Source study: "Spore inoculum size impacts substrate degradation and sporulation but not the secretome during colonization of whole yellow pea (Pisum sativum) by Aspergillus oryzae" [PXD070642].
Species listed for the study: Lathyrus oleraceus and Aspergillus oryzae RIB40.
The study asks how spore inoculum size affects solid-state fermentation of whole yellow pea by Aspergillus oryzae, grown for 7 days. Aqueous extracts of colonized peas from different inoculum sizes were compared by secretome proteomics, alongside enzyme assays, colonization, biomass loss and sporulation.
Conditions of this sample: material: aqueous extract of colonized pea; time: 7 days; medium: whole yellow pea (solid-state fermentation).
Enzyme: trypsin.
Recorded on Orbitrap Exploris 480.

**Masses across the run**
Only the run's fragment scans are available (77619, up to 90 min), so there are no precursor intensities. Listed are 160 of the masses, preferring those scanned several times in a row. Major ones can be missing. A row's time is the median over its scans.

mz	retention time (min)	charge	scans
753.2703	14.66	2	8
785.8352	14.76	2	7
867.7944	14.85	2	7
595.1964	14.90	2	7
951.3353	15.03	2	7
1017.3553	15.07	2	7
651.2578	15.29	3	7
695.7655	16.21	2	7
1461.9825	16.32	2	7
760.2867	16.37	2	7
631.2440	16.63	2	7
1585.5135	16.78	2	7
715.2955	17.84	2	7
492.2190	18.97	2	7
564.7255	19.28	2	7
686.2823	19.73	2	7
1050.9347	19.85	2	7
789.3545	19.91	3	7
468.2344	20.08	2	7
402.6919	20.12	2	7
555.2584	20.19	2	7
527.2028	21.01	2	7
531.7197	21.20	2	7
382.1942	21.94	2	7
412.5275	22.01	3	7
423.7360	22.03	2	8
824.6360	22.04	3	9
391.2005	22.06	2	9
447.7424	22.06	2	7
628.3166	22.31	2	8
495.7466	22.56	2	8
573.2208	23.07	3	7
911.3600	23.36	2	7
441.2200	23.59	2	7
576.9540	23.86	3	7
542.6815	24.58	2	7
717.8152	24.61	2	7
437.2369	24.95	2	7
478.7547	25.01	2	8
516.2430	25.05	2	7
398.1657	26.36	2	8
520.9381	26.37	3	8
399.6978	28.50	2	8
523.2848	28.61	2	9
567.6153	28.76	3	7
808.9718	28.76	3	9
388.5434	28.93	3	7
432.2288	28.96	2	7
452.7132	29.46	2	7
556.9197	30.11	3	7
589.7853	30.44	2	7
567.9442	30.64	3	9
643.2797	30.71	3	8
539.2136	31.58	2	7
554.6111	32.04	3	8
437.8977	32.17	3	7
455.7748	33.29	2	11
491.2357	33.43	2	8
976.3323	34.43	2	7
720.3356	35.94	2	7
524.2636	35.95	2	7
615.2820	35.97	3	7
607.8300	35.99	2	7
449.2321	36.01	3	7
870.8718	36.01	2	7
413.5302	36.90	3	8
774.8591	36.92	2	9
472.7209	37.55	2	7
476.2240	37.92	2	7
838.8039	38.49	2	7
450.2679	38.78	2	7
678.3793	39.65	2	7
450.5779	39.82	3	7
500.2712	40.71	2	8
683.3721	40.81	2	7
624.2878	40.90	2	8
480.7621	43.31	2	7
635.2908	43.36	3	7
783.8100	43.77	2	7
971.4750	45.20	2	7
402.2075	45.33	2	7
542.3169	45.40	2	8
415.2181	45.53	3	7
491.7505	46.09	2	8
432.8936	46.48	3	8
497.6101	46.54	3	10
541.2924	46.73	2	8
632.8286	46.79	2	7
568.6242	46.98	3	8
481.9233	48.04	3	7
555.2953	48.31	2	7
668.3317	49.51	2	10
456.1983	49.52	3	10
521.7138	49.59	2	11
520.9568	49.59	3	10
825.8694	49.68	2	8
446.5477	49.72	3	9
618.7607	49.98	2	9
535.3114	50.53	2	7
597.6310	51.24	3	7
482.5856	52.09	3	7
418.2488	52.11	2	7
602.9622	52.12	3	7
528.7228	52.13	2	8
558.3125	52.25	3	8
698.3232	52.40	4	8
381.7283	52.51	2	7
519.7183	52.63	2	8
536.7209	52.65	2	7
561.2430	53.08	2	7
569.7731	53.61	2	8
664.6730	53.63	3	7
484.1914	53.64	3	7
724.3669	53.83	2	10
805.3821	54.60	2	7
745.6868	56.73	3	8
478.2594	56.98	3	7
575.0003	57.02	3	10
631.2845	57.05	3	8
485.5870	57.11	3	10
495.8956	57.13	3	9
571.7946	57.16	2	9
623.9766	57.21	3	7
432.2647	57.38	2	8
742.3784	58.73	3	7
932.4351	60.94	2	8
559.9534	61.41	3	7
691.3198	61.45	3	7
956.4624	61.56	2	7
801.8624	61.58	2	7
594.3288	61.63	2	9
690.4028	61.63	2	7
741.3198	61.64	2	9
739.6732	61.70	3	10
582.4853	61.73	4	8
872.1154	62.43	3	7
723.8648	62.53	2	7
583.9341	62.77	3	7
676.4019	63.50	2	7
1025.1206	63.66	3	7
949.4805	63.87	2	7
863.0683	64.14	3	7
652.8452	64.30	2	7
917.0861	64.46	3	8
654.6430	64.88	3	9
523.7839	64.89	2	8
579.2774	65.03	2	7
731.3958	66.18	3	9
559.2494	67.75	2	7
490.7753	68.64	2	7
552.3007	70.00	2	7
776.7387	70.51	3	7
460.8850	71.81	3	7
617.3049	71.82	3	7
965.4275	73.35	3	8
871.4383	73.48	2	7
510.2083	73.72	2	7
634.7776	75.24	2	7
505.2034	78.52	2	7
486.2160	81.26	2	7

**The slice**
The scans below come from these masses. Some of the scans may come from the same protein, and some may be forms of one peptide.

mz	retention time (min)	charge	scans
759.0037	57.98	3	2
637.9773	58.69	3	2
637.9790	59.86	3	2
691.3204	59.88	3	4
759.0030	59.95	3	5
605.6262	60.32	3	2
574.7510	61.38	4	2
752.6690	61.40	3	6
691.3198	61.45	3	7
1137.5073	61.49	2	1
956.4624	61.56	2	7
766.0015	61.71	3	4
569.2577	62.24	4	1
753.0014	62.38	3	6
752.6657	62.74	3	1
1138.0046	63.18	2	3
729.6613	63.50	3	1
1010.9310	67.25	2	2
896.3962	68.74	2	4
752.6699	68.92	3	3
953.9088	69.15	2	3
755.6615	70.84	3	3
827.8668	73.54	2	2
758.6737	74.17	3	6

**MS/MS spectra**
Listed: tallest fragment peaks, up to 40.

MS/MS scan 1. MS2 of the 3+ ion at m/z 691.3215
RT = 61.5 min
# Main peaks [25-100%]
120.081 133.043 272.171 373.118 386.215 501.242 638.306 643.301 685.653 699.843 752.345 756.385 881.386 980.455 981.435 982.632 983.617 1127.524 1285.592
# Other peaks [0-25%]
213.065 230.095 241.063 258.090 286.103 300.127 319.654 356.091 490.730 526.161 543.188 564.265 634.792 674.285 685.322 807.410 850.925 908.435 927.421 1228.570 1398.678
Best hit: C[+57.0215]PDSTLLGTFVENHDNPR [firm]
Ion assignments: 272.17 [y2]; 386.22 [y3]; 501.24 [y4]; 638.31 [y5]; 319.65 [y5 2+]; 752.35 [y6]; 881.39 [y7]; 980.46 [y8]; 490.73 [y8 2+]; 1127.52 [y9]; 564.27 [y9 2+]; 1228.57 [y10]; 1285.59 [y11]; 643.30 [y11 2+]; 1398.68 [y12]; 699.84 [y12 2+]; 756.39 [y13 2+]; 258.09 [b2]; 373.12 [b3]; 674.29 [b6]; 634.79 [y11-NH3 2+]; 543.19 [b5-H2O]; 927.42 [b9-H2O]; 133.04 [a1]; 230.10 [a2]; 685.32 [precursor-H2O 3+]; 685.65 [precursor-NH3 3+]; 120.08 [imm F]

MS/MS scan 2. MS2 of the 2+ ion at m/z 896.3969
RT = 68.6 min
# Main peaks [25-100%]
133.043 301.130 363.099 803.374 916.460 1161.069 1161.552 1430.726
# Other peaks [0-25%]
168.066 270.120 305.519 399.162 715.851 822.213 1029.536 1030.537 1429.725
Best hit: SDC[+57.0215]PDSTLLGTFVENH [good]
Ion assignments: 270.12 [y2]; 399.16 [y3]; 803.37 [y7]; 916.46 [y8]; 1029.54 [y9]; 363.10 [b3]; 133.04 [imm C(cam)]; 1030.54 [y9 iso1]

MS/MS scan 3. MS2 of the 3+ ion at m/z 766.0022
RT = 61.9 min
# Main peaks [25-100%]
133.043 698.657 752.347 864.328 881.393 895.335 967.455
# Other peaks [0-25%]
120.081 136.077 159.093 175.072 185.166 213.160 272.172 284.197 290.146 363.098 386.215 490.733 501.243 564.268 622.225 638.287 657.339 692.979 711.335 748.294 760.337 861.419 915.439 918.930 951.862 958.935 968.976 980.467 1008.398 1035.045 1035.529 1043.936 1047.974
Best hit: SDC[+57.0215]PDSTLLGTFVENHDNPR with a sodium ion in place of a proton (+21.982 Da) (unlocalised) [tentative]
Ion assignments: 272.17 [y2]; 386.22 [y3]; 501.24 [y4]; 752.35 [y6]; 881.39 [y7]; 980.47 [y8]; 490.73 [y8 2+]; 564.27 [y9 2+]; 918.93 [y16 2+]; 967.46 [y17 2+]; 363.10 [b3]; 958.94 [y17-NH3 2+]; 175.07 [a2]; 760.34 [precursor-NH3 3+]; 284.20 [internal LLG]; 120.08 [imm F]; 133.04 [imm C(cam)]

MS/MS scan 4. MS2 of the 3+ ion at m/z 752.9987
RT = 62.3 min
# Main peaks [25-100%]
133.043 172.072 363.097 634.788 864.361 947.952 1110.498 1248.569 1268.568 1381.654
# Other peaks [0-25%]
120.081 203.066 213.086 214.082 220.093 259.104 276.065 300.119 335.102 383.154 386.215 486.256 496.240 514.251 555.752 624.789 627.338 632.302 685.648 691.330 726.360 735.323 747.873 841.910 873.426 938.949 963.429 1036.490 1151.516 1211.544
Relative to scan 2, the neutral mass is about 465.20 Da heavier. Shared peaks include that scan's b3. Moved by the same mass: that scan's y2 to 735.32 (y6 here), y3 to 864.36 (y7 here), y7 to 1268.57 (y11 here), y8 to 1381.65 (y12 here).
Best hit: SDC[+57.0215]PDSTLLGTFVEN[-17.0265]HDNPR [fair]
Ion assignments: 386.22 [y3]; 735.32 [y6]; 864.36 [y7]; 963.43 [y8]; 1110.50 [y9]; 555.75 [y9 2+]; 1211.54 [y10]; 1268.57 [y11]; 634.79 [y11 2+]; 1381.65 [y12]; 691.33 [y12 2+]; 747.87 [y13 2+]; 841.91 [y15 2+]; 947.95 [y17 2+]; 632.30 [y17 3+]; 685.65 [y18 3+]; 203.07 [b2]; 363.10 [b3]; 938.95 [y17-H2O 2+]; 335.10 [a3]; 213.09 [internal PD]; 276.07 [internal DC[+57.0215]]; 300.12 [internal PDS]; 514.25 [internal PDSTL]; 627.34 [internal PDSTLL]; 120.08 [imm F]; 133.04 [imm C(cam)]

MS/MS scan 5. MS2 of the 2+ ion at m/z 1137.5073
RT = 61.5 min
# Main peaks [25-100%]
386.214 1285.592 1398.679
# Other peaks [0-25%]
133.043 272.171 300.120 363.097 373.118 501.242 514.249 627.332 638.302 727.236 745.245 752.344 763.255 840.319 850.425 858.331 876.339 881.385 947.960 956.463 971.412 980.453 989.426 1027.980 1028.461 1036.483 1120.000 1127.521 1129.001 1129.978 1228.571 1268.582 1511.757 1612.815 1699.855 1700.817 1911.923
Against scan 1, the neutral mass is about 202.06 Da heavier. The peaks in common include that scan's y5, y6, y7, y8, y9, y10, y11 and y12. Moved by the same mass: scan 1's b6 to 876.34 (b8 here).
Best hit: SDC[+57.0215]PDSTLLGTFVENHDNPR [firm]
Ion assignments: 272.17 [y2]; 386.21 [y3]; 501.24 [y4]; 638.30 [y5]; 752.34 [y6]; 881.39 [y7]; 980.45 [y8]; 1127.52 [y9]; 1228.57 [y10]; 1285.59 [y11]; 1398.68 [y12]; 1511.76 [y13]; 1612.82 [y14]; 1699.86 [y15]; 850.43 [y15 2+]; 1911.92 [y17]; 956.46 [y17 2+]; 1036.48 [y18 2+]; 363.10 [b3]; 763.26 [b7]; 876.34 [b8]; 989.43 [b9]; 947.96 [y17-NH3 2+]; 745.25 [b7-H2O]; 858.33 [b8-H2O]; 971.41 [b9-H2O]; 1129.00 [precursor-NH3 2+]; 300.12 [internal PDS]; 373.12 [internal DC[+57.0215]P]; 514.25 [internal PDSTL]; 627.33 [internal PDSTLL]; 133.04 [imm C(cam)]

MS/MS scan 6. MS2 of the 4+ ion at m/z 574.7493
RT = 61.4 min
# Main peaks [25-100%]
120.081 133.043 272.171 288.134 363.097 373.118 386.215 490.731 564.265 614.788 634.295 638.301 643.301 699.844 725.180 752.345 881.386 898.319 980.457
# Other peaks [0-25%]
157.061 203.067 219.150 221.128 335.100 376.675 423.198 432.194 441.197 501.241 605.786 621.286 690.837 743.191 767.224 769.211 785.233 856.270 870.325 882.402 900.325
Relative to scan 5, the neutral mass is about 21.97 Da heavier. Recurring here: scan 5's b3, y2, y3, y4, y5, y6, y7 and y8. Shifted by that mass: scan 5's b7 to 785.23, b8 to 898.32.
Best hit: SDC[+57.0215]PDSTLLGTFVENHDNPR with a sodium ion in place of a proton (+21.982 Da) (unlocalised) [good]
Ion assignments: 272.17 [y2]; 386.22 [y3]; 501.24 [y4]; 638.30 [y5]; 752.35 [y6]; 376.68 [y6 2+]; 881.39 [y7]; 441.20 [y7 2+]; 980.46 [y8]; 490.73 [y8 2+]; 564.27 [y9 2+]; 614.79 [y10 2+]; 643.30 [y11 2+]; 699.84 [y12 2+]; 203.07 [b2]; 363.10 [b3]; 785.23 [b7]; 898.32 [b8]; 432.19 [y7-H2O 2+]; 605.79 [y10-H2O 2+]; 634.30 [y11-H2O 2+]; 690.84 [y12-H2O 2+]; 767.22 [b7-H2O]; 335.10 [a3]; 870.33 [a8]; 373.12 [internal DC[+57.0215]P]; 120.08 [imm F]; 133.04 [imm C(cam)]

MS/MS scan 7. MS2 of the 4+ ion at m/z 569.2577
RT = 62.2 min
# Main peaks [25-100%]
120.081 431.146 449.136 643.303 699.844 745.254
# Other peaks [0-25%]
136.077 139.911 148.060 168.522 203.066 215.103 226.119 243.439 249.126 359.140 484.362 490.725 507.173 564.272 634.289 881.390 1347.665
Relative to scan 6, this peptide measures about 21.97 Da lighter. Recurring here: that scan's b2, y7, y8 2+, y9 2+, y11 2+ and y12 2+.
Best hit: SDC[+57.0215]PDSTLLGTFVENHDNPR [good]
Ion assignments: 881.39 [y7]; 490.73 [y8 2+]; 564.27 [y9 2+]; 643.30 [y11 2+]; 699.84 [y12 2+]; 203.07 [b2]; 634.29 [y11-H2O 2+]; 745.25 [b7-H2O]; 249.13 [internal TF]; 120.08 [imm F]

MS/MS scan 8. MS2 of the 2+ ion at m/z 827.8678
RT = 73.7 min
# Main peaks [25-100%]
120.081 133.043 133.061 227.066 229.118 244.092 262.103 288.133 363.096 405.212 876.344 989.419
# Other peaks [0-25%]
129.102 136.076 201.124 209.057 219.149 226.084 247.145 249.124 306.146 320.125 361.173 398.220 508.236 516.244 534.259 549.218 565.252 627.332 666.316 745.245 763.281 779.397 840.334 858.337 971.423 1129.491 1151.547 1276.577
Against scan 2, the neutral mass is about 137.06 Da lighter. Recurring here: scan 2's b3. Moved by the same mass: scan 2's y2 to 133.06 (y1 here), y3 to 262.10 (y2 here), y7 to 666.32 (y6 here), y8 to 779.40 (y7 here).
Best hit: SDC[+57.0215]PDSTLLGTFVEN [firm]
Ion assignments: 133.06 [y1]; 262.10 [y2]; 361.17 [y3]; 508.24 [y4]; 666.32 [y6]; 779.40 [y7]; 363.10 [b3]; 876.34 [b8]; 989.42 [b9]; 244.09 [y2-H2O]; 745.25 [b7-H2O]; 858.34 [b8-H2O]; 971.42 [b9-H2O]; 1129.49 [b11-H2O]; 1276.58 [b12-H2O]; 201.12 [internal VE-CO]; 219.15 [internal FV-CO]; 229.12 [internal VE]; 247.15 [internal FV]; 249.12 [internal TF]; 288.13 [internal GTF-H2O]; 306.15 [internal GTF]; 405.21 [internal GTFV]; 627.33 [internal PDSTLL]; 120.08 [imm F]; 133.04 [imm C(cam)]

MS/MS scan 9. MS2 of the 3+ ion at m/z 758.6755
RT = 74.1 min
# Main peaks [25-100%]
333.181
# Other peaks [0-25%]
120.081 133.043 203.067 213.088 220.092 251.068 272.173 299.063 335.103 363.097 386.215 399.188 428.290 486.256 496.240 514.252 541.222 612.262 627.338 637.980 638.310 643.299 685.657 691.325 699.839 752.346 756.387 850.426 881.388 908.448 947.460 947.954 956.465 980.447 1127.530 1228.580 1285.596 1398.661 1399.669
The same neutral mass as scan 7, in a different charge state, but 12 min later. The peaks in common include that scan's b2, y7, y11 2+ and y12 2+.
Best hit: SDC[+57.0215]PDSTLLGTFVENHDNPR [firm]
Ion assignments: 272.17 [y2]; 386.22 [y3]; 638.31 [y5]; 752.35 [y6]; 881.39 [y7]; 980.45 [y8]; 1127.53 [y9]; 1228.58 [y10]; 1285.60 [y11]; 643.30 [y11 2+]; 1398.66 [y12]; 699.84 [y12 2+]; 756.39 [y13 2+]; 850.43 [y15 2+]; 956.47 [y17 2+]; 637.98 [y17 3+]; 203.07 [b2]; 363.10 [b3]; 691.33 [y12-NH3 2+]; 947.46 [y17-H2O 2+]; 947.95 [y17-NH3 2+]; 335.10 [a3]; 514.25 [internal PDSTL]; 627.34 [internal PDSTLL]; 120.08 [imm F]; 133.04 [imm C(cam)]; 1399.67 [y12 iso1]

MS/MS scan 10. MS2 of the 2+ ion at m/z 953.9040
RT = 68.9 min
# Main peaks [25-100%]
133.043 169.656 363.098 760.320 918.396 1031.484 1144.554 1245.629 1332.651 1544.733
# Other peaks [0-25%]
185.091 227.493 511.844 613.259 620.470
Compared with scan 2, this peptide measures about 115.01 Da heavier. Shared peaks include that scan's b3. Shifted by that mass: that scan's y7 to 918.40 (y8 here), y8 to 1031.48 (y9 here), y9 to 1144.55 (y10 here).
Best hit: SDC[+57.0215]PDSTLLGTFVENHD [firm]
Ion assignments: 613.26 [y5]; 760.32 [y6]; 918.40 [y8]; 1031.48 [y9]; 1144.55 [y10]; 1245.63 [y11]; 1332.65 [y12]; 1544.73 [y14]; 363.10 [b3]; 133.04 [imm C(cam)]

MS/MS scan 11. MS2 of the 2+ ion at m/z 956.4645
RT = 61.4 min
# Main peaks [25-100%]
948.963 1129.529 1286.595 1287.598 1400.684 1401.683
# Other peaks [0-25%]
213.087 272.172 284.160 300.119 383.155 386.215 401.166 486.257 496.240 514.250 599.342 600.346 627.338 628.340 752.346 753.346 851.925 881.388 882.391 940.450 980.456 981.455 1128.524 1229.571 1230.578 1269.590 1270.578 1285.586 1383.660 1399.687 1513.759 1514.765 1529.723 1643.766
Compared with scan 1, this peptide measures about 160.03 Da lighter. Recurring here: scan 1's y2, y3, y6, y7, y8 and y11. Shifted by that mass: scan 1's b3 to 213.09 (b2 here), b6 to 514.25 (b5 here).
Best hit: PDSTLLGTFVENHDNPR [firm]
Ion assignments: 272.17 [y2]; 386.22 [y3]; 752.35 [y6]; 881.39 [y7]; 980.46 [y8]; 1285.59 [y11]; 213.09 [b2]; 300.12 [b3]; 401.17 [b4]; 514.25 [b5]; 627.34 [b6]; 383.16 [b4-H2O]; 496.24 [b5-H2O]; 486.26 [a5]; 599.34 [a6]

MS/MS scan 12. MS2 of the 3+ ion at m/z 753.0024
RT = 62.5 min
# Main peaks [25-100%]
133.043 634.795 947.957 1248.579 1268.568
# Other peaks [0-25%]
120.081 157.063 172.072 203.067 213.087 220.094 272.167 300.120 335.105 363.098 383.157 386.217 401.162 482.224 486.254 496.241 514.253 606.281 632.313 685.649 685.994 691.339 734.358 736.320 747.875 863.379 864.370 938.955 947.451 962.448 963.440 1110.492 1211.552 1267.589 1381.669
Against scan 5, this peptide measures about 17.01 Da lighter. Shared peaks include that scan's b3, y2 and y3. Moved by the same mass: that scan's y7 to 864.37, y8 to 963.44, y9 to 1110.49, y10 to 1211.55, y11 to 1268.57.
Best hit: SDC[+57.0215]PDSTLLGTFVEN[-17.0265]HDNPR [fair]
Ion assignments: 272.17 [y2]; 386.22 [y3]; 864.37 [y7]; 963.44 [y8]; 482.22 [y8 2+]; 1110.49 [y9]; 1211.55 [y10]; 606.28 [y10 2+]; 1268.57 [y11]; 634.80 [y11 2+]; 1381.67 [y12]; 691.34 [y12 2+]; 747.88 [y13 2+]; 947.96 [y17 2+]; 685.65 [y18 3+]; 203.07 [b2]; 363.10 [b3]; 938.96 [y17-H2O 2+]; 335.11 [a3]; 213.09 [internal PD]; 300.12 [internal PDS]; 514.25 [internal PDSTL]; 120.08 [imm F]; 133.04 [imm C(cam)]

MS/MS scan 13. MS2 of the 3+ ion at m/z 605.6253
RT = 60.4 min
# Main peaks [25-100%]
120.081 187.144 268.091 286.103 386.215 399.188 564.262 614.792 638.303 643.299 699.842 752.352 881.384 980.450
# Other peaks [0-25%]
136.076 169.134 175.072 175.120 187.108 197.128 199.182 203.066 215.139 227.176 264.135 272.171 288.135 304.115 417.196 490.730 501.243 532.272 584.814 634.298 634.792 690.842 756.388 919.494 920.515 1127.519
Against scan 11, the neutral mass is about 97.06 Da lighter. Recurring here: that scan's y2, y3, y6, y7 and y8. Moved by the same mass: scan 11's b5 to 417.20 (b4 here).
Best hit: DSTLLGTFVENHDNPR [firm]
Ion assignments: 175.12 [y1]; 272.17 [y2]; 386.22 [y3]; 501.24 [y4]; 638.30 [y5]; 752.35 [y6]; 881.38 [y7]; 980.45 [y8]; 490.73 [y8 2+]; 1127.52 [y9]; 564.26 [y9 2+]; 614.79 [y10 2+]; 643.30 [y11 2+]; 699.84 [y12 2+]; 756.39 [y13 2+]; 203.07 [b2]; 304.12 [b3]; 417.20 [b4]; 634.30 [y11-H2O 2+]; 634.79 [y11-NH3 2+]; 690.84 [y12-H2O 2+]; 286.10 [b3-H2O]; 399.19 [b4-H2O]; 175.07 [a2]; 187.14 [internal TL-CO]; 197.13 [internal TL-H2O]; 199.18 [internal LL-CO]; 215.14 [internal TL]; 227.18 [internal LL]; 120.08 [imm F]

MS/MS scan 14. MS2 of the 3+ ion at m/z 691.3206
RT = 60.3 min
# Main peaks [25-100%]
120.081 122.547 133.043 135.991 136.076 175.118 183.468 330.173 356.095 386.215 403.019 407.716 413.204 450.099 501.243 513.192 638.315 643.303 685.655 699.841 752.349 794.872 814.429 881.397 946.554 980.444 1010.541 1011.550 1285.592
Same precursor as scan 1. Recurring here: scan 1's y3, y4, y6, y7, y8, y11, y11 2+ and y12 2+.
Best hit: C[+57.0215]PDSTLLGTFVENHDNPR [good]
Ion assignments: 175.12 [y1]; 386.22 [y3]; 501.24 [y4]; 752.35 [y6]; 881.40 [y7]; 980.44 [y8]; 1285.59 [y11]; 643.30 [y11 2+]; 699.84 [y12 2+]; 133.04 [a1]; 685.66 [precursor-NH3 3+]; 120.08 [imm F]

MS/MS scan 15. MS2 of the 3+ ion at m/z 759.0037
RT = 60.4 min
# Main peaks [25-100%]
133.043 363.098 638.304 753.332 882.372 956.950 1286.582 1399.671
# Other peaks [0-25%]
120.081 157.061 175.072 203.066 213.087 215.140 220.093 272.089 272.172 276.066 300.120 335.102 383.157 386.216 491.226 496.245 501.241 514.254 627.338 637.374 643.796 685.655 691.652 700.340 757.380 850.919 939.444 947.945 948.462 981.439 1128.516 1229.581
Relative to scan 9, this peptide measures about 0.98 Da heavier. Recurring here: that scan's b2, b3, y2, y3 and y5. Moved by the same mass: scan 9's y6 to 753.33, y7 to 882.37, y8 to 981.44, y9 to 1128.52, y11 to 1286.58.
Best hit: SDC[+57.0215]PDSTLLGTFVEN[+0.9840]HDNPR [firm]
Ion assignments: 272.17 [y2]; 386.22 [y3]; 501.24 [y4]; 638.30 [y5]; 753.33 [y6]; 882.37 [y7]; 981.44 [y8]; 491.23 [y8 2+]; 1128.52 [y9]; 1286.58 [y11]; 643.80 [y11 2+]; 1399.67 [y12]; 700.34 [y12 2+]; 850.92 [y15 2+]; 956.95 [y17 2+]; 691.65 [y18 3+]; 203.07 [b2]; 363.10 [b3]; 947.95 [y17-H2O 2+]; 175.07 [a2]; 335.10 [a3]; 213.09 [internal PD]; 215.14 [internal TL]; 276.07 [internal DC[+57.0215]]; 300.12 [internal PDS]; 514.25 [internal PDSTL]; 627.34 [internal PDSTLL]; 120.08 [imm F]; 133.04 [imm C(cam)]

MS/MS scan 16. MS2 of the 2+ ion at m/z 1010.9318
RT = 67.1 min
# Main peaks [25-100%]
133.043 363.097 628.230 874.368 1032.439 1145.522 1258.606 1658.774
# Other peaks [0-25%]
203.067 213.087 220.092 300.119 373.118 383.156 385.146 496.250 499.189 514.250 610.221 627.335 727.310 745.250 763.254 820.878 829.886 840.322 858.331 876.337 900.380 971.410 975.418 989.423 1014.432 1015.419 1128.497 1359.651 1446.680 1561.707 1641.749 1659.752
Relative to scan 10, this peptide measures about 114.06 Da heavier. The peaks in common include scan 10's b3. Moved by the same mass: that scan's y6 to 874.37 (y7 here), y8 to 1032.44 (y9 here), y9 to 1145.52 (y10 here), y10 to 1258.61 (y11 here), y12 to 1446.68 (y13 here).
Best hit: SDC[+57.0215]PDSTLLGTFVENHDN [firm]
Ion assignments: 385.15 [y3]; 499.19 [y4]; 628.23 [y5]; 874.37 [y7]; 975.42 [y8]; 1032.44 [y9]; 1145.52 [y10]; 1258.61 [y11]; 1359.65 [y12]; 1446.68 [y13]; 1561.71 [y14]; 1658.77 [y15]; 829.89 [y15 2+]; 203.07 [b2]; 363.10 [b3]; 763.25 [b7]; 876.34 [b8]; 989.42 [b9]; 610.22 [y5-H2O]; 1014.43 [y9-H2O]; 1015.42 [y9-NH3]; 1128.50 [y10-NH3]; 1641.75 [y15-NH3]; 820.88 [y15-H2O 2+]; 745.25 [b7-H2O]; 858.33 [b8-H2O]; 971.41 [b9-H2O]; 213.09 [internal PD]; 300.12 [internal PDS]; 373.12 [internal DC[+57.0215]P]; 514.25 [internal PDSTL]; 627.34 [internal PDSTLL]; 133.04 [imm C(cam)]

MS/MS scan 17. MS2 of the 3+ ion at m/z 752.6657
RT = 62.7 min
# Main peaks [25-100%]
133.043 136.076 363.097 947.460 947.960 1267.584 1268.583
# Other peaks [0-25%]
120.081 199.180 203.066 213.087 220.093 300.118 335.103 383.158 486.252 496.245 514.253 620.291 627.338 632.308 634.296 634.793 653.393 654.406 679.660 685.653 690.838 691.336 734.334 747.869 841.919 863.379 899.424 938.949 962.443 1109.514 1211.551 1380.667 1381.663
Best hit: SDC[+57.0215]PDSTLLGTFVENHD[-18.0106]NPR [speculative]
Ion assignments: 620.29 [y5]; 734.33 [y6]; 863.38 [y7]; 962.44 [y8]; 1109.51 [y9]; 1267.58 [y11]; 634.30 [y11 2+]; 1380.67 [y12]; 690.84 [y12 2+]; 947.46 [y17 2+]; 203.07 [b2]; 363.10 [b3]; 938.95 [y17-NH3 2+]; 335.10 [a3]; 300.12 [internal PDS]; 514.25 [internal PDSTL]; 627.34 [internal PDSTLL]; 120.08 [imm F]; 133.04 [imm C(cam)]; 634.79 [y11 2+ iso1]; 691.34 [y12 2+ iso1]; 947.96 [y17 2+ iso1]; 1268.58 [y11 iso1]; 1381.66 [y12 iso1]

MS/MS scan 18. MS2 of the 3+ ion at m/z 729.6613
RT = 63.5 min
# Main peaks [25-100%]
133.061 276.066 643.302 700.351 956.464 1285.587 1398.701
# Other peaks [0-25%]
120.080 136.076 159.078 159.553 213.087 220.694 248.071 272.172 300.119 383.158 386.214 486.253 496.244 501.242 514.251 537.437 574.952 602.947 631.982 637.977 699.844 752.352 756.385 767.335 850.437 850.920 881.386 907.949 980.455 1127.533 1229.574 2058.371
Compared with scan 5, this peptide measures about 87.04 Da lighter. Shared peaks include scan 5's y4, y6, y7, y8, y9, y11, y15 2+ and y17 2+. Moved by the same mass: scan 5's b3 to 276.07 (b2 here).
Best hit: DC[+57.0215]PDSTLLGTFVENHDNPR [firm]
Ion assignments: 272.17 [y2]; 386.21 [y3]; 501.24 [y4]; 752.35 [y6]; 881.39 [y7]; 980.46 [y8]; 1127.53 [y9]; 1285.59 [y11]; 643.30 [y11 2+]; 699.84 [y12 2+]; 756.39 [y13 2+]; 850.44 [y15 2+]; 907.95 [y16 2+]; 956.46 [y17 2+]; 637.98 [y17 3+]; 276.07 [b2]; 248.07 [a2]; 159.08 [internal GT]; 213.09 [internal PD]; 300.12 [internal PDS]; 514.25 [internal PDSTL]; 120.08 [imm F]; 700.35 [y12 2+ iso1]

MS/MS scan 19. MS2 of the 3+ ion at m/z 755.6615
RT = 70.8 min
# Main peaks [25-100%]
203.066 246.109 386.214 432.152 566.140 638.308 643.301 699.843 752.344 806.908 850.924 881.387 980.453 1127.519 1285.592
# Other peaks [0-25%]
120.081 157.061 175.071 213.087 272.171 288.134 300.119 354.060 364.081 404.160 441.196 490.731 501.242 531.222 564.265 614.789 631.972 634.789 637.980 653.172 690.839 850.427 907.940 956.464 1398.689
Against scan 5, the neutral mass is about 9.04 Da lighter. Shared peaks include scan 5's y4, y6, y7, y8, y9, y11, y15 2+ and y17 2+. Moved by the same mass: that scan's b3 to 354.06.
Best hit: SDC[+47.9847]PDSTLLGTFVENHDNPR [good]
Ion assignments: 272.17 [y2]; 386.21 [y3]; 501.24 [y4]; 752.34 [y6]; 881.39 [y7]; 441.20 [y7 2+]; 980.45 [y8]; 490.73 [y8 2+]; 1127.52 [y9]; 564.27 [y9 2+]; 614.79 [y10 2+]; 1285.59 [y11]; 643.30 [y11 2+]; 699.84 [y12 2+]; 806.91 [y14 2+]; 850.43 [y15 2+]; 907.94 [y16 2+]; 956.46 [y17 2+]; 637.98 [y17 3+]; 203.07 [b2]; 354.06 [b3]; 566.14 [b5]; 653.17 [b6]; 634.79 [y11-NH3 2+]; 690.84 [y12-H2O 2+]; 175.07 [a2]; 213.09 [internal PD]; 300.12 [internal PDS]; 364.08 [internal DC[+47.9847]P]; 120.08 [imm F]; 850.92 [y15 2+ iso1]

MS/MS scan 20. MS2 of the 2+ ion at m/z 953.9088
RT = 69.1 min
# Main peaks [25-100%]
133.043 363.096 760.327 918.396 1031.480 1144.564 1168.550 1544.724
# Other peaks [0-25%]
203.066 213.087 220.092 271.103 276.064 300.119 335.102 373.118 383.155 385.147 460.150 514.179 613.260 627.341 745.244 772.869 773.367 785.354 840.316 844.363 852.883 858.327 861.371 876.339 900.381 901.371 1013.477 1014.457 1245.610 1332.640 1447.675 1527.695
Same precursor as scan 10 and at about the same time. Recurring here: that scan's y5, y6, y8, y9, y10, y11, y12 and y14.
Best hit: SDC[+57.0215]PDSTLLGTFVENHD [firm]
Ion assignments: 271.10 [y2]; 385.15 [y3]; 613.26 [y5]; 760.33 [y6]; 861.37 [y7]; 918.40 [y8]; 1031.48 [y9]; 1144.56 [y10]; 1245.61 [y11]; 1332.64 [y12]; 1447.68 [y13]; 1544.72 [y14]; 772.87 [y14 2+]; 852.88 [y15 2+]; 203.07 [b2]; 363.10 [b3]; 460.15 [b4]; 876.34 [b8]; 900.38 [y8-H2O]; 901.37 [y8-NH3]; 1013.48 [y9-H2O]; 1014.46 [y9-NH3]; 1527.70 [y14-NH3]; 745.24 [b7-H2O]; 858.33 [b8-H2O]; 335.10 [a3]; 213.09 [internal PD]; 276.06 [internal DC[+57.0215]]; 300.12 [internal PDS]; 373.12 [internal DC[+57.0215]P]; 133.04 [imm C(cam)]; 773.37 [y14 2+ iso1]

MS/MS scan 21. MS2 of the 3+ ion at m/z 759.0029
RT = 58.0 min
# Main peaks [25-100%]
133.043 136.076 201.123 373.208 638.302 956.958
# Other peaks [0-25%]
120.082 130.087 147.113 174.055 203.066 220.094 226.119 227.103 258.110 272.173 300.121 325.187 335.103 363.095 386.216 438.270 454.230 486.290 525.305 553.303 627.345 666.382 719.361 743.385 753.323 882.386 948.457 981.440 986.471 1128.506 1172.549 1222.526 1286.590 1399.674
The same precursor as scan 15, but 2 min earlier. Shared peaks include that scan's y5, y6, y7, y8, y9, y11, y12 and y17 2+.
Best hit: SDC[+57.0215]PDSTLLGTFVEN[+0.9840]HDNPR [firm]
Ion assignments: 272.17 [y2]; 386.22 [y3]; 638.30 [y5]; 753.32 [y6]; 882.39 [y7]; 981.44 [y8]; 1128.51 [y9]; 1286.59 [y11]; 1399.67 [y12]; 956.96 [y17 2+]; 203.07 [b2]; 363.10 [b3]; 948.46 [y17-NH3 2+]; 335.10 [a3]; 300.12 [internal PDS]; 120.08 [imm F]; 133.04 [imm C(cam)]

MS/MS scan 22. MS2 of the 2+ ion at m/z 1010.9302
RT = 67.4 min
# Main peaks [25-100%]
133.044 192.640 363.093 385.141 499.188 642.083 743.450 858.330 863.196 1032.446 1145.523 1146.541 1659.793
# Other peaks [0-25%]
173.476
The same precursor as scan 16 and at about the same time. The peaks in common include scan 16's b3, y3, y4, y9 and y10.
Best hit: SDC[+57.0215]PDSTLLGTFVENHDN [good]
Ion assignments: 385.14 [y3]; 499.19 [y4]; 1032.45 [y9]; 1145.52 [y10]; 363.09 [b3]; 858.33 [b8-H2O]; 133.04 [imm C(cam)]

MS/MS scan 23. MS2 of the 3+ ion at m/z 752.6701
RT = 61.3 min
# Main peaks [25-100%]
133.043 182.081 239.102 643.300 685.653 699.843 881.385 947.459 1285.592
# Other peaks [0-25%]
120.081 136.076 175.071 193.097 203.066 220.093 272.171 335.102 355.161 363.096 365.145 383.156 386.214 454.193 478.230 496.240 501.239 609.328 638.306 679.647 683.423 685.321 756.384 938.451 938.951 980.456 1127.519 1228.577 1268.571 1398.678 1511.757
Best hit: SDC[+57.0215]PD[-18.0106]STLLGTFVENHDNPR [speculative] / SDC[+57.0215]PDS[-18.0106]TLLGTFVENHDNPR [speculative] / SDC[+57.0215]PDST[-18.0106]LLGTFVENHDNPR [speculative]
Ion assignments, taking the likeliest candidate: 272.17 [y2]; 386.21 [y3]; 501.24 [y4]; 638.31 [y5]; 881.39 [y7]; 980.46 [y8]; 1127.52 [y9]; 1228.58 [y10]; 1285.59 [y11]; 643.30 [y11 2+]; 1398.68 [y12]; 699.84 [y12 2+]; 1511.76 [y13]; 756.38 [y13 2+]; 947.46 [y17 2+]; 685.32 [y18 3+]; 203.07 [b2]; 363.10 [b3]; 1268.57 [y11-NH3]; 938.45 [y17-H2O 2+]; 938.95 [y17-NH3 2+]; 175.07 [a2]; 335.10 [a3]; 383.16 [internal PD[-18.0106]ST]; 496.24 [internal PD[-18.0106]STL]; 609.33 [internal PD[-18.0106]STLL]; 120.08 [imm F]; 133.04 [imm C(cam)]; 685.65 [y18 3+ iso1]

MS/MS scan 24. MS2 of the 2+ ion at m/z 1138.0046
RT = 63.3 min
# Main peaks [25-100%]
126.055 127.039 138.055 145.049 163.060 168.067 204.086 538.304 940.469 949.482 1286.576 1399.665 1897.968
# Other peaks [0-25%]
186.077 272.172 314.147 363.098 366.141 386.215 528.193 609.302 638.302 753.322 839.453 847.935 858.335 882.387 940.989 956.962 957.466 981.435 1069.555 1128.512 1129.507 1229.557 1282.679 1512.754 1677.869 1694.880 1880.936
Same neutral mass as scan 15, at another charge, but 3 min later. Recurring here: that scan's y3, y5, y6, y8, y9, y11, y12 and y17 2+.
Best hit: SDC[+57.0215]PDSTLLGTFVEN[+0.9840]HDNPR [firm]
Ion assignments: 272.17 [y2]; 386.22 [y3]; 638.30 [y5]; 753.32 [y6]; 981.44 [y8]; 1128.51 [y9]; 1229.56 [y10]; 1286.58 [y11]; 1399.67 [y12]; 1512.75 [y13]; 956.96 [y17 2+]; 363.10 [b3]; 858.34 [b8-H2O]; 1129.51 [precursor-NH3 2+]; 957.47 [y17 2+ iso1]

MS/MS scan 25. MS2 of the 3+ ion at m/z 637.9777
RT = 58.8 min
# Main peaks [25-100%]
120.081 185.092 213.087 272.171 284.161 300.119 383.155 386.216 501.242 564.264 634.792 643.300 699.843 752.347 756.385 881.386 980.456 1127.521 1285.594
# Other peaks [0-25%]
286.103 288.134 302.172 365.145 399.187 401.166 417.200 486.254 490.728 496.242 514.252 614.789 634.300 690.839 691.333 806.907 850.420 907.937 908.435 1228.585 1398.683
Same neutral mass as scan 11, at another charge, but 3 min earlier. Shared peaks include scan 11's b4, b5, y2, y3, y6, y7, y8 and y11.
Best hit: PDSTLLGTFVENHDNPR [firm]
Ion assignments: 272.17 [y2]; 386.22 [y3]; 501.24 [y4]; 752.35 [y6]; 881.39 [y7]; 980.46 [y8]; 490.73 [y8 2+]; 1127.52 [y9]; 564.26 [y9 2+]; 1228.59 [y10]; 614.79 [y10 2+]; 1285.59 [y11]; 643.30 [y11 2+]; 1398.68 [y12]; 699.84 [y12 2+]; 756.39 [y13 2+]; 806.91 [y14 2+]; 850.42 [y15 2+]; 907.94 [y16 2+]; 213.09 [b2]; 300.12 [b3]; 401.17 [b4]; 514.25 [b5]; 634.30 [y11-H2O 2+]; 634.79 [y11-NH3 2+]; 690.84 [y12-H2O 2+]; 691.33 [y12-NH3 2+]; 383.16 [b4-H2O]; 496.24 [b5-H2O]; 185.09 [a2]; 486.25 [a5]; 284.16 [internal STL-H2O]; 302.17 [internal STL]; 417.20 [internal DSTL]; 120.08 [imm F]; 908.44 [y16 2+ iso1]

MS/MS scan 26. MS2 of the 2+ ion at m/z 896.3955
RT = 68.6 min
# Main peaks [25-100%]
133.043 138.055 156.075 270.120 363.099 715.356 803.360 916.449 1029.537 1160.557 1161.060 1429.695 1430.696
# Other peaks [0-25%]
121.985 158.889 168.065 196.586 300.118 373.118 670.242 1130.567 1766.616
The same precursor as scan 2 and at about the same time. Shared peaks include that scan's b3, y2, y7, y8 and y9.
Best hit: SDC[+57.0215]PDSTLLGTFVENH [good]
Ion assignments: 156.08 [y1]; 270.12 [y2]; 803.36 [y7]; 916.45 [y8]; 1029.54 [y9]; 1130.57 [y10]; 1429.70 [y13]; 715.36 [y13 2+]; 363.10 [b3]; 300.12 [internal PDS]; 373.12 [internal DC[+57.0215]P]; 133.04 [imm C(cam)]; 1430.70 [y13 iso1]

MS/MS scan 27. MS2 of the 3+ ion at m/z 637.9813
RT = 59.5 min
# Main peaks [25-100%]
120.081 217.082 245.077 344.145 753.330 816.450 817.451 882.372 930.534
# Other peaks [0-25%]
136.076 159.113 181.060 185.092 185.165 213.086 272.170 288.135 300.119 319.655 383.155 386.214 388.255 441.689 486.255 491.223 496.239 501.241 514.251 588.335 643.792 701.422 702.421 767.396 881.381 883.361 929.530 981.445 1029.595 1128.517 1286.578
The same neutral mass as scan 11, at another charge, but 2 min earlier. Recurring here: scan 11's b2, b3, b5, y2, y3 and y7.
Best hit: PDSTLLGTFVENHDNPR [firm]
Ion assignments: 272.17 [y2]; 386.21 [y3]; 501.24 [y4]; 319.66 [y5 2+]; 881.38 [y7]; 213.09 [b2]; 300.12 [b3]; 514.25 [b5]; 383.16 [b4-H2O]; 496.24 [b5-H2O]; 767.40 [b8-H2O]; 185.09 [a2]; 486.26 [a5]; 120.08 [imm F]

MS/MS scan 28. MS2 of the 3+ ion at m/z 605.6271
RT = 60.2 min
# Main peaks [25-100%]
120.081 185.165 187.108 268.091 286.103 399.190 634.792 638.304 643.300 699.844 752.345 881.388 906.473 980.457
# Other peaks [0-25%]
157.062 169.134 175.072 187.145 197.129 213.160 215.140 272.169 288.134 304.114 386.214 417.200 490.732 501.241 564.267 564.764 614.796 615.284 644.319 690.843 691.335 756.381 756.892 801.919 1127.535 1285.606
The same precursor as scan 13 and at about the same time. Recurring here: that scan's y8, y8 2+, y9, y9 2+, y10 2+, y11 2+, y12 2+ and y13 2+.
Best hit: DSTLLGTFVENHDNPR [firm]
Ion assignments: 272.17 [y2]; 386.21 [y3]; 501.24 [y4]; 638.30 [y5]; 752.35 [y6]; 881.39 [y7]; 980.46 [y8]; 490.73 [y8 2+]; 1127.54 [y9]; 564.27 [y9 2+]; 614.80 [y10 2+]; 1285.61 [y11]; 643.30 [y11 2+]; 699.84 [y12 2+]; 756.38 [y13 2+]; 304.11 [b3]; 417.20 [b4]; 634.79 [y11-NH3 2+]; 690.84 [y12-H2O 2+]; 691.34 [y12-NH3 2+]; 286.10 [b3-H2O]; 399.19 [b4-H2O]; 175.07 [a2]; 187.15 [internal TL-CO]; 197.13 [internal TL-H2O]; 215.14 [internal TL]; 120.08 [imm F]; 564.76 [y9 2+ iso1]

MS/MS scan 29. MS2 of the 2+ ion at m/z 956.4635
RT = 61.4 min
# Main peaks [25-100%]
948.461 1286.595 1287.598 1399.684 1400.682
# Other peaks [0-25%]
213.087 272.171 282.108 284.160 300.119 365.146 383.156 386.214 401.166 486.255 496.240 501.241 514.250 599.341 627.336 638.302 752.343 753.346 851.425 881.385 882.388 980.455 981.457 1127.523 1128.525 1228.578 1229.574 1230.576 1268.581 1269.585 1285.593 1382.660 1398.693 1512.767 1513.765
Same neutral mass as scan 25, at another charge, but 3 min later. Shared peaks include that scan's y3, y4, y6, y7, y8, y9, y10 and y11.
Best hit: PDSTLLGTFVENHDNPR [firm]
Ion assignments: 272.17 [y2]; 386.21 [y3]; 501.24 [y4]; 638.30 [y5]; 752.34 [y6]; 881.39 [y7]; 980.46 [y8]; 1127.52 [y9]; 1228.58 [y10]; 1285.59 [y11]; 213.09 [b2]; 300.12 [b3]; 401.17 [b4]; 514.25 [b5]; 627.34 [b6]; 282.11 [b3-H2O]; 383.16 [b4-H2O]; 496.24 [b5-H2O]; 486.26 [a5]; 599.34 [a6]

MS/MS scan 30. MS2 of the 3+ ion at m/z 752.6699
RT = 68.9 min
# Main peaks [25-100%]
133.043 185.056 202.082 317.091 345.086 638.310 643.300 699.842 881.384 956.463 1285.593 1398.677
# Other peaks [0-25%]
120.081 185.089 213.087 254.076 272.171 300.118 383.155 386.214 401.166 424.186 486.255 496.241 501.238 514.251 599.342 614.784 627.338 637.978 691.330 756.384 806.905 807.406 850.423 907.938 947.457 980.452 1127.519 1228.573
Best hit: SD[-18.0106]C[+57.0215]PDSTLLGTFVENHDNPR [tentative] / S[-18.0106]DC[+57.0215]PDSTLLGTFVENHDNPR [tentative]
Ion assignments, taking the likeliest candidate: 272.17 [y2]; 386.21 [y3]; 501.24 [y4]; 881.38 [y7]; 980.45 [y8]; 1127.52 [y9]; 1228.57 [y10]; 614.78 [y10 2+]; 1285.59 [y11]; 643.30 [y11 2+]; 1398.68 [y12]; 699.84 [y12 2+]; 756.38 [y13 2+]; 806.91 [y14 2+]; 850.42 [y15 2+]; 907.94 [y16 2+]; 956.46 [y17 2+]; 637.98 [y17 3+]; 185.06 [b2]; 345.09 [b3]; 691.33 [y12-NH3 2+]; 947.46 [y17-H2O 2+]; 317.09 [a3]; 213.09 [internal PD]; 300.12 [internal PDS]; 401.17 [internal PDST]; 514.25 [internal PDSTL]; 627.34 [internal PDSTLL]; 120.08 [imm F]; 133.04 [imm C(cam)]; 638.31 [y17 3+ iso1]; 807.41 [y14 2+ iso1]

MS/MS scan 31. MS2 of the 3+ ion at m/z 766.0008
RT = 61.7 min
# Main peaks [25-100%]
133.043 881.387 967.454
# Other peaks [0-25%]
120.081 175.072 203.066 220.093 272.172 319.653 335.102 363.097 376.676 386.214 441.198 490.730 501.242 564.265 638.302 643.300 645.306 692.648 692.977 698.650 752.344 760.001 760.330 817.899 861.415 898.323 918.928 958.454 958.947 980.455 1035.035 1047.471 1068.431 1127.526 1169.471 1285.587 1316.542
Same neutral mass and time as scan 6, whose y6, y6 2+, y7, y7 2+, y8, y8 2+, y9 2+ and y11 2+ recur. So this is probably the same peptide, though this scan can't settle it alone.
Best hit: unidentified

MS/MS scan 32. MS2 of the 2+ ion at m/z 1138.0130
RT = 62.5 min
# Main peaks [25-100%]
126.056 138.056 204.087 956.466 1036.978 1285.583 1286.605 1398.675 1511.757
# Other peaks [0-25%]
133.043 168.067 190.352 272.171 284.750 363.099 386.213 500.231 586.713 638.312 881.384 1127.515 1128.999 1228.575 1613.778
Best hit: SDC[+57.0215]PDSTLLGTFVENHDNPR as its M+1 isotope [firm]
Ion assignments: 272.17 [y2]; 386.21 [y3]; 638.31 [y5]; 881.38 [y7]; 1127.52 [y9]; 1228.58 [y10]; 1285.58 [y11]; 1398.68 [y12]; 1511.76 [y13]; 956.47 [y17 2+]; 363.10 [b3]; 1129.00 [precursor-NH3 2+]; 133.04 [imm C(cam)]

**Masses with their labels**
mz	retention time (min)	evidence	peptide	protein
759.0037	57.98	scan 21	SDC[+57.0215]PDSTLLGTFVEN[+0.9840]HDNPR	amy3 (or a close relative)
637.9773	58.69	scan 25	PDSTLLGTFVENHDNPR	amy3 (or a close relative)
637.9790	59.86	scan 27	PDSTLLGTFVENHDNPR	amy3 (or a close relative)
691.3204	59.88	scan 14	C[+57.0215]PDSTLLGTFVENHDNPR	amy3 (or a close relative)
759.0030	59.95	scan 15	SDC[+57.0215]PDSTLLGTFVEN[+0.9840]HDNPR	amy3 (or a close relative)
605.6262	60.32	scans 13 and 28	DSTLLGTFVENHDNPR	amy3 (or a close relative)
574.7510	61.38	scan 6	SDC[+57.0215]PDSTLLGTFVENHDNPR + a sodium ion in place of a proton (+21.982 Da) (site open)	amy3 (or a close relative)
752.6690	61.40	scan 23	SDC[+57.0215]PD[-18.0106]STLLGTFVENHDNPR (site uncertain)	amy3 (or a close relative)
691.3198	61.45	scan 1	C[+57.0215]PDSTLLGTFVENHDNPR	amy3 (or a close relative)
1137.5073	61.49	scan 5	SDC[+57.0215]PDSTLLGTFVENHDNPR	amy3 (or a close relative)
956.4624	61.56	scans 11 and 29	PDSTLLGTFVENHDNPR	amy3 (or a close relative)
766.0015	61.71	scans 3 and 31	SDC[+57.0215]PDSTLLGTFVENHDNPR with a sodium ion in place of a proton (+21.982 Da); the site is not settled (only a guess)	amy3 (or a close relative), if the peptide is right
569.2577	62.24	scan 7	SDC[+57.0215]PDSTLLGTFVENHDNPR	amy3 (or a close relative)
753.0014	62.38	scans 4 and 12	SDC[+57.0215]PDSTLLGTFVEN[-17.0265]HDNPR (uncertain)	amy3 (or a close relative), if the peptide is right
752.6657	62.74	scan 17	SDC[+57.0215]PDSTLLGTFVENHD[-18.0106]NPR (only a guess)	amy3 (or a close relative), if the peptide is right
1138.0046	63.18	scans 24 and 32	SDC[+57.0215]PDSTLLGTFVENHDNPR as its M+1 isotope	amy3 (or a close relative)
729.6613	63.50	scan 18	DC[+57.0215]PDSTLLGTFVENHDNPR	amy3 (or a close relative)
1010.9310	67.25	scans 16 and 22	SDC[+57.0215]PDSTLLGTFVENHDN	amy3 (or a close relative)
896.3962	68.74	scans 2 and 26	SDC[+57.0215]PDSTLLGTFVENH	amy3 (or a close relative)
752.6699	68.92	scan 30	SD[-18.0106]C[+57.0215]PDSTLLGTFVENHDNPR (site uncertain)	amy3 (or a close relative)
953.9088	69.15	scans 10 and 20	SDC[+57.0215]PDSTLLGTFVENHD	amy3 (or a close relative)
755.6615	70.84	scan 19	SDC[+47.9847]PDSTLLGTFVENHDNPR	amy3 (or a close relative)
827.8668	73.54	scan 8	SDC[+57.0215]PDSTLLGTFVEN	amy3 (or a close relative)
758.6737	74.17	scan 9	SDC[+57.0215]PDSTLLGTFVENHDNPR	amy3 (or a close relative)

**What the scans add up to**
- Scans 1, 2, 5, 6, 7, 8, 9, 10, 11, 13, 14, 15, 16, 18, 19, 20, 21, 22, 23, 24, 25, 26, 27, 28, 29, 30 and 32: 9 peptides of Alpha-amylase A type-3 (amy3, P0C1B4). These scans cover residues 302-321 of its 499 residues. Each could also come from a close relative. Scans 3, 4, 12 and 17 may belong here too.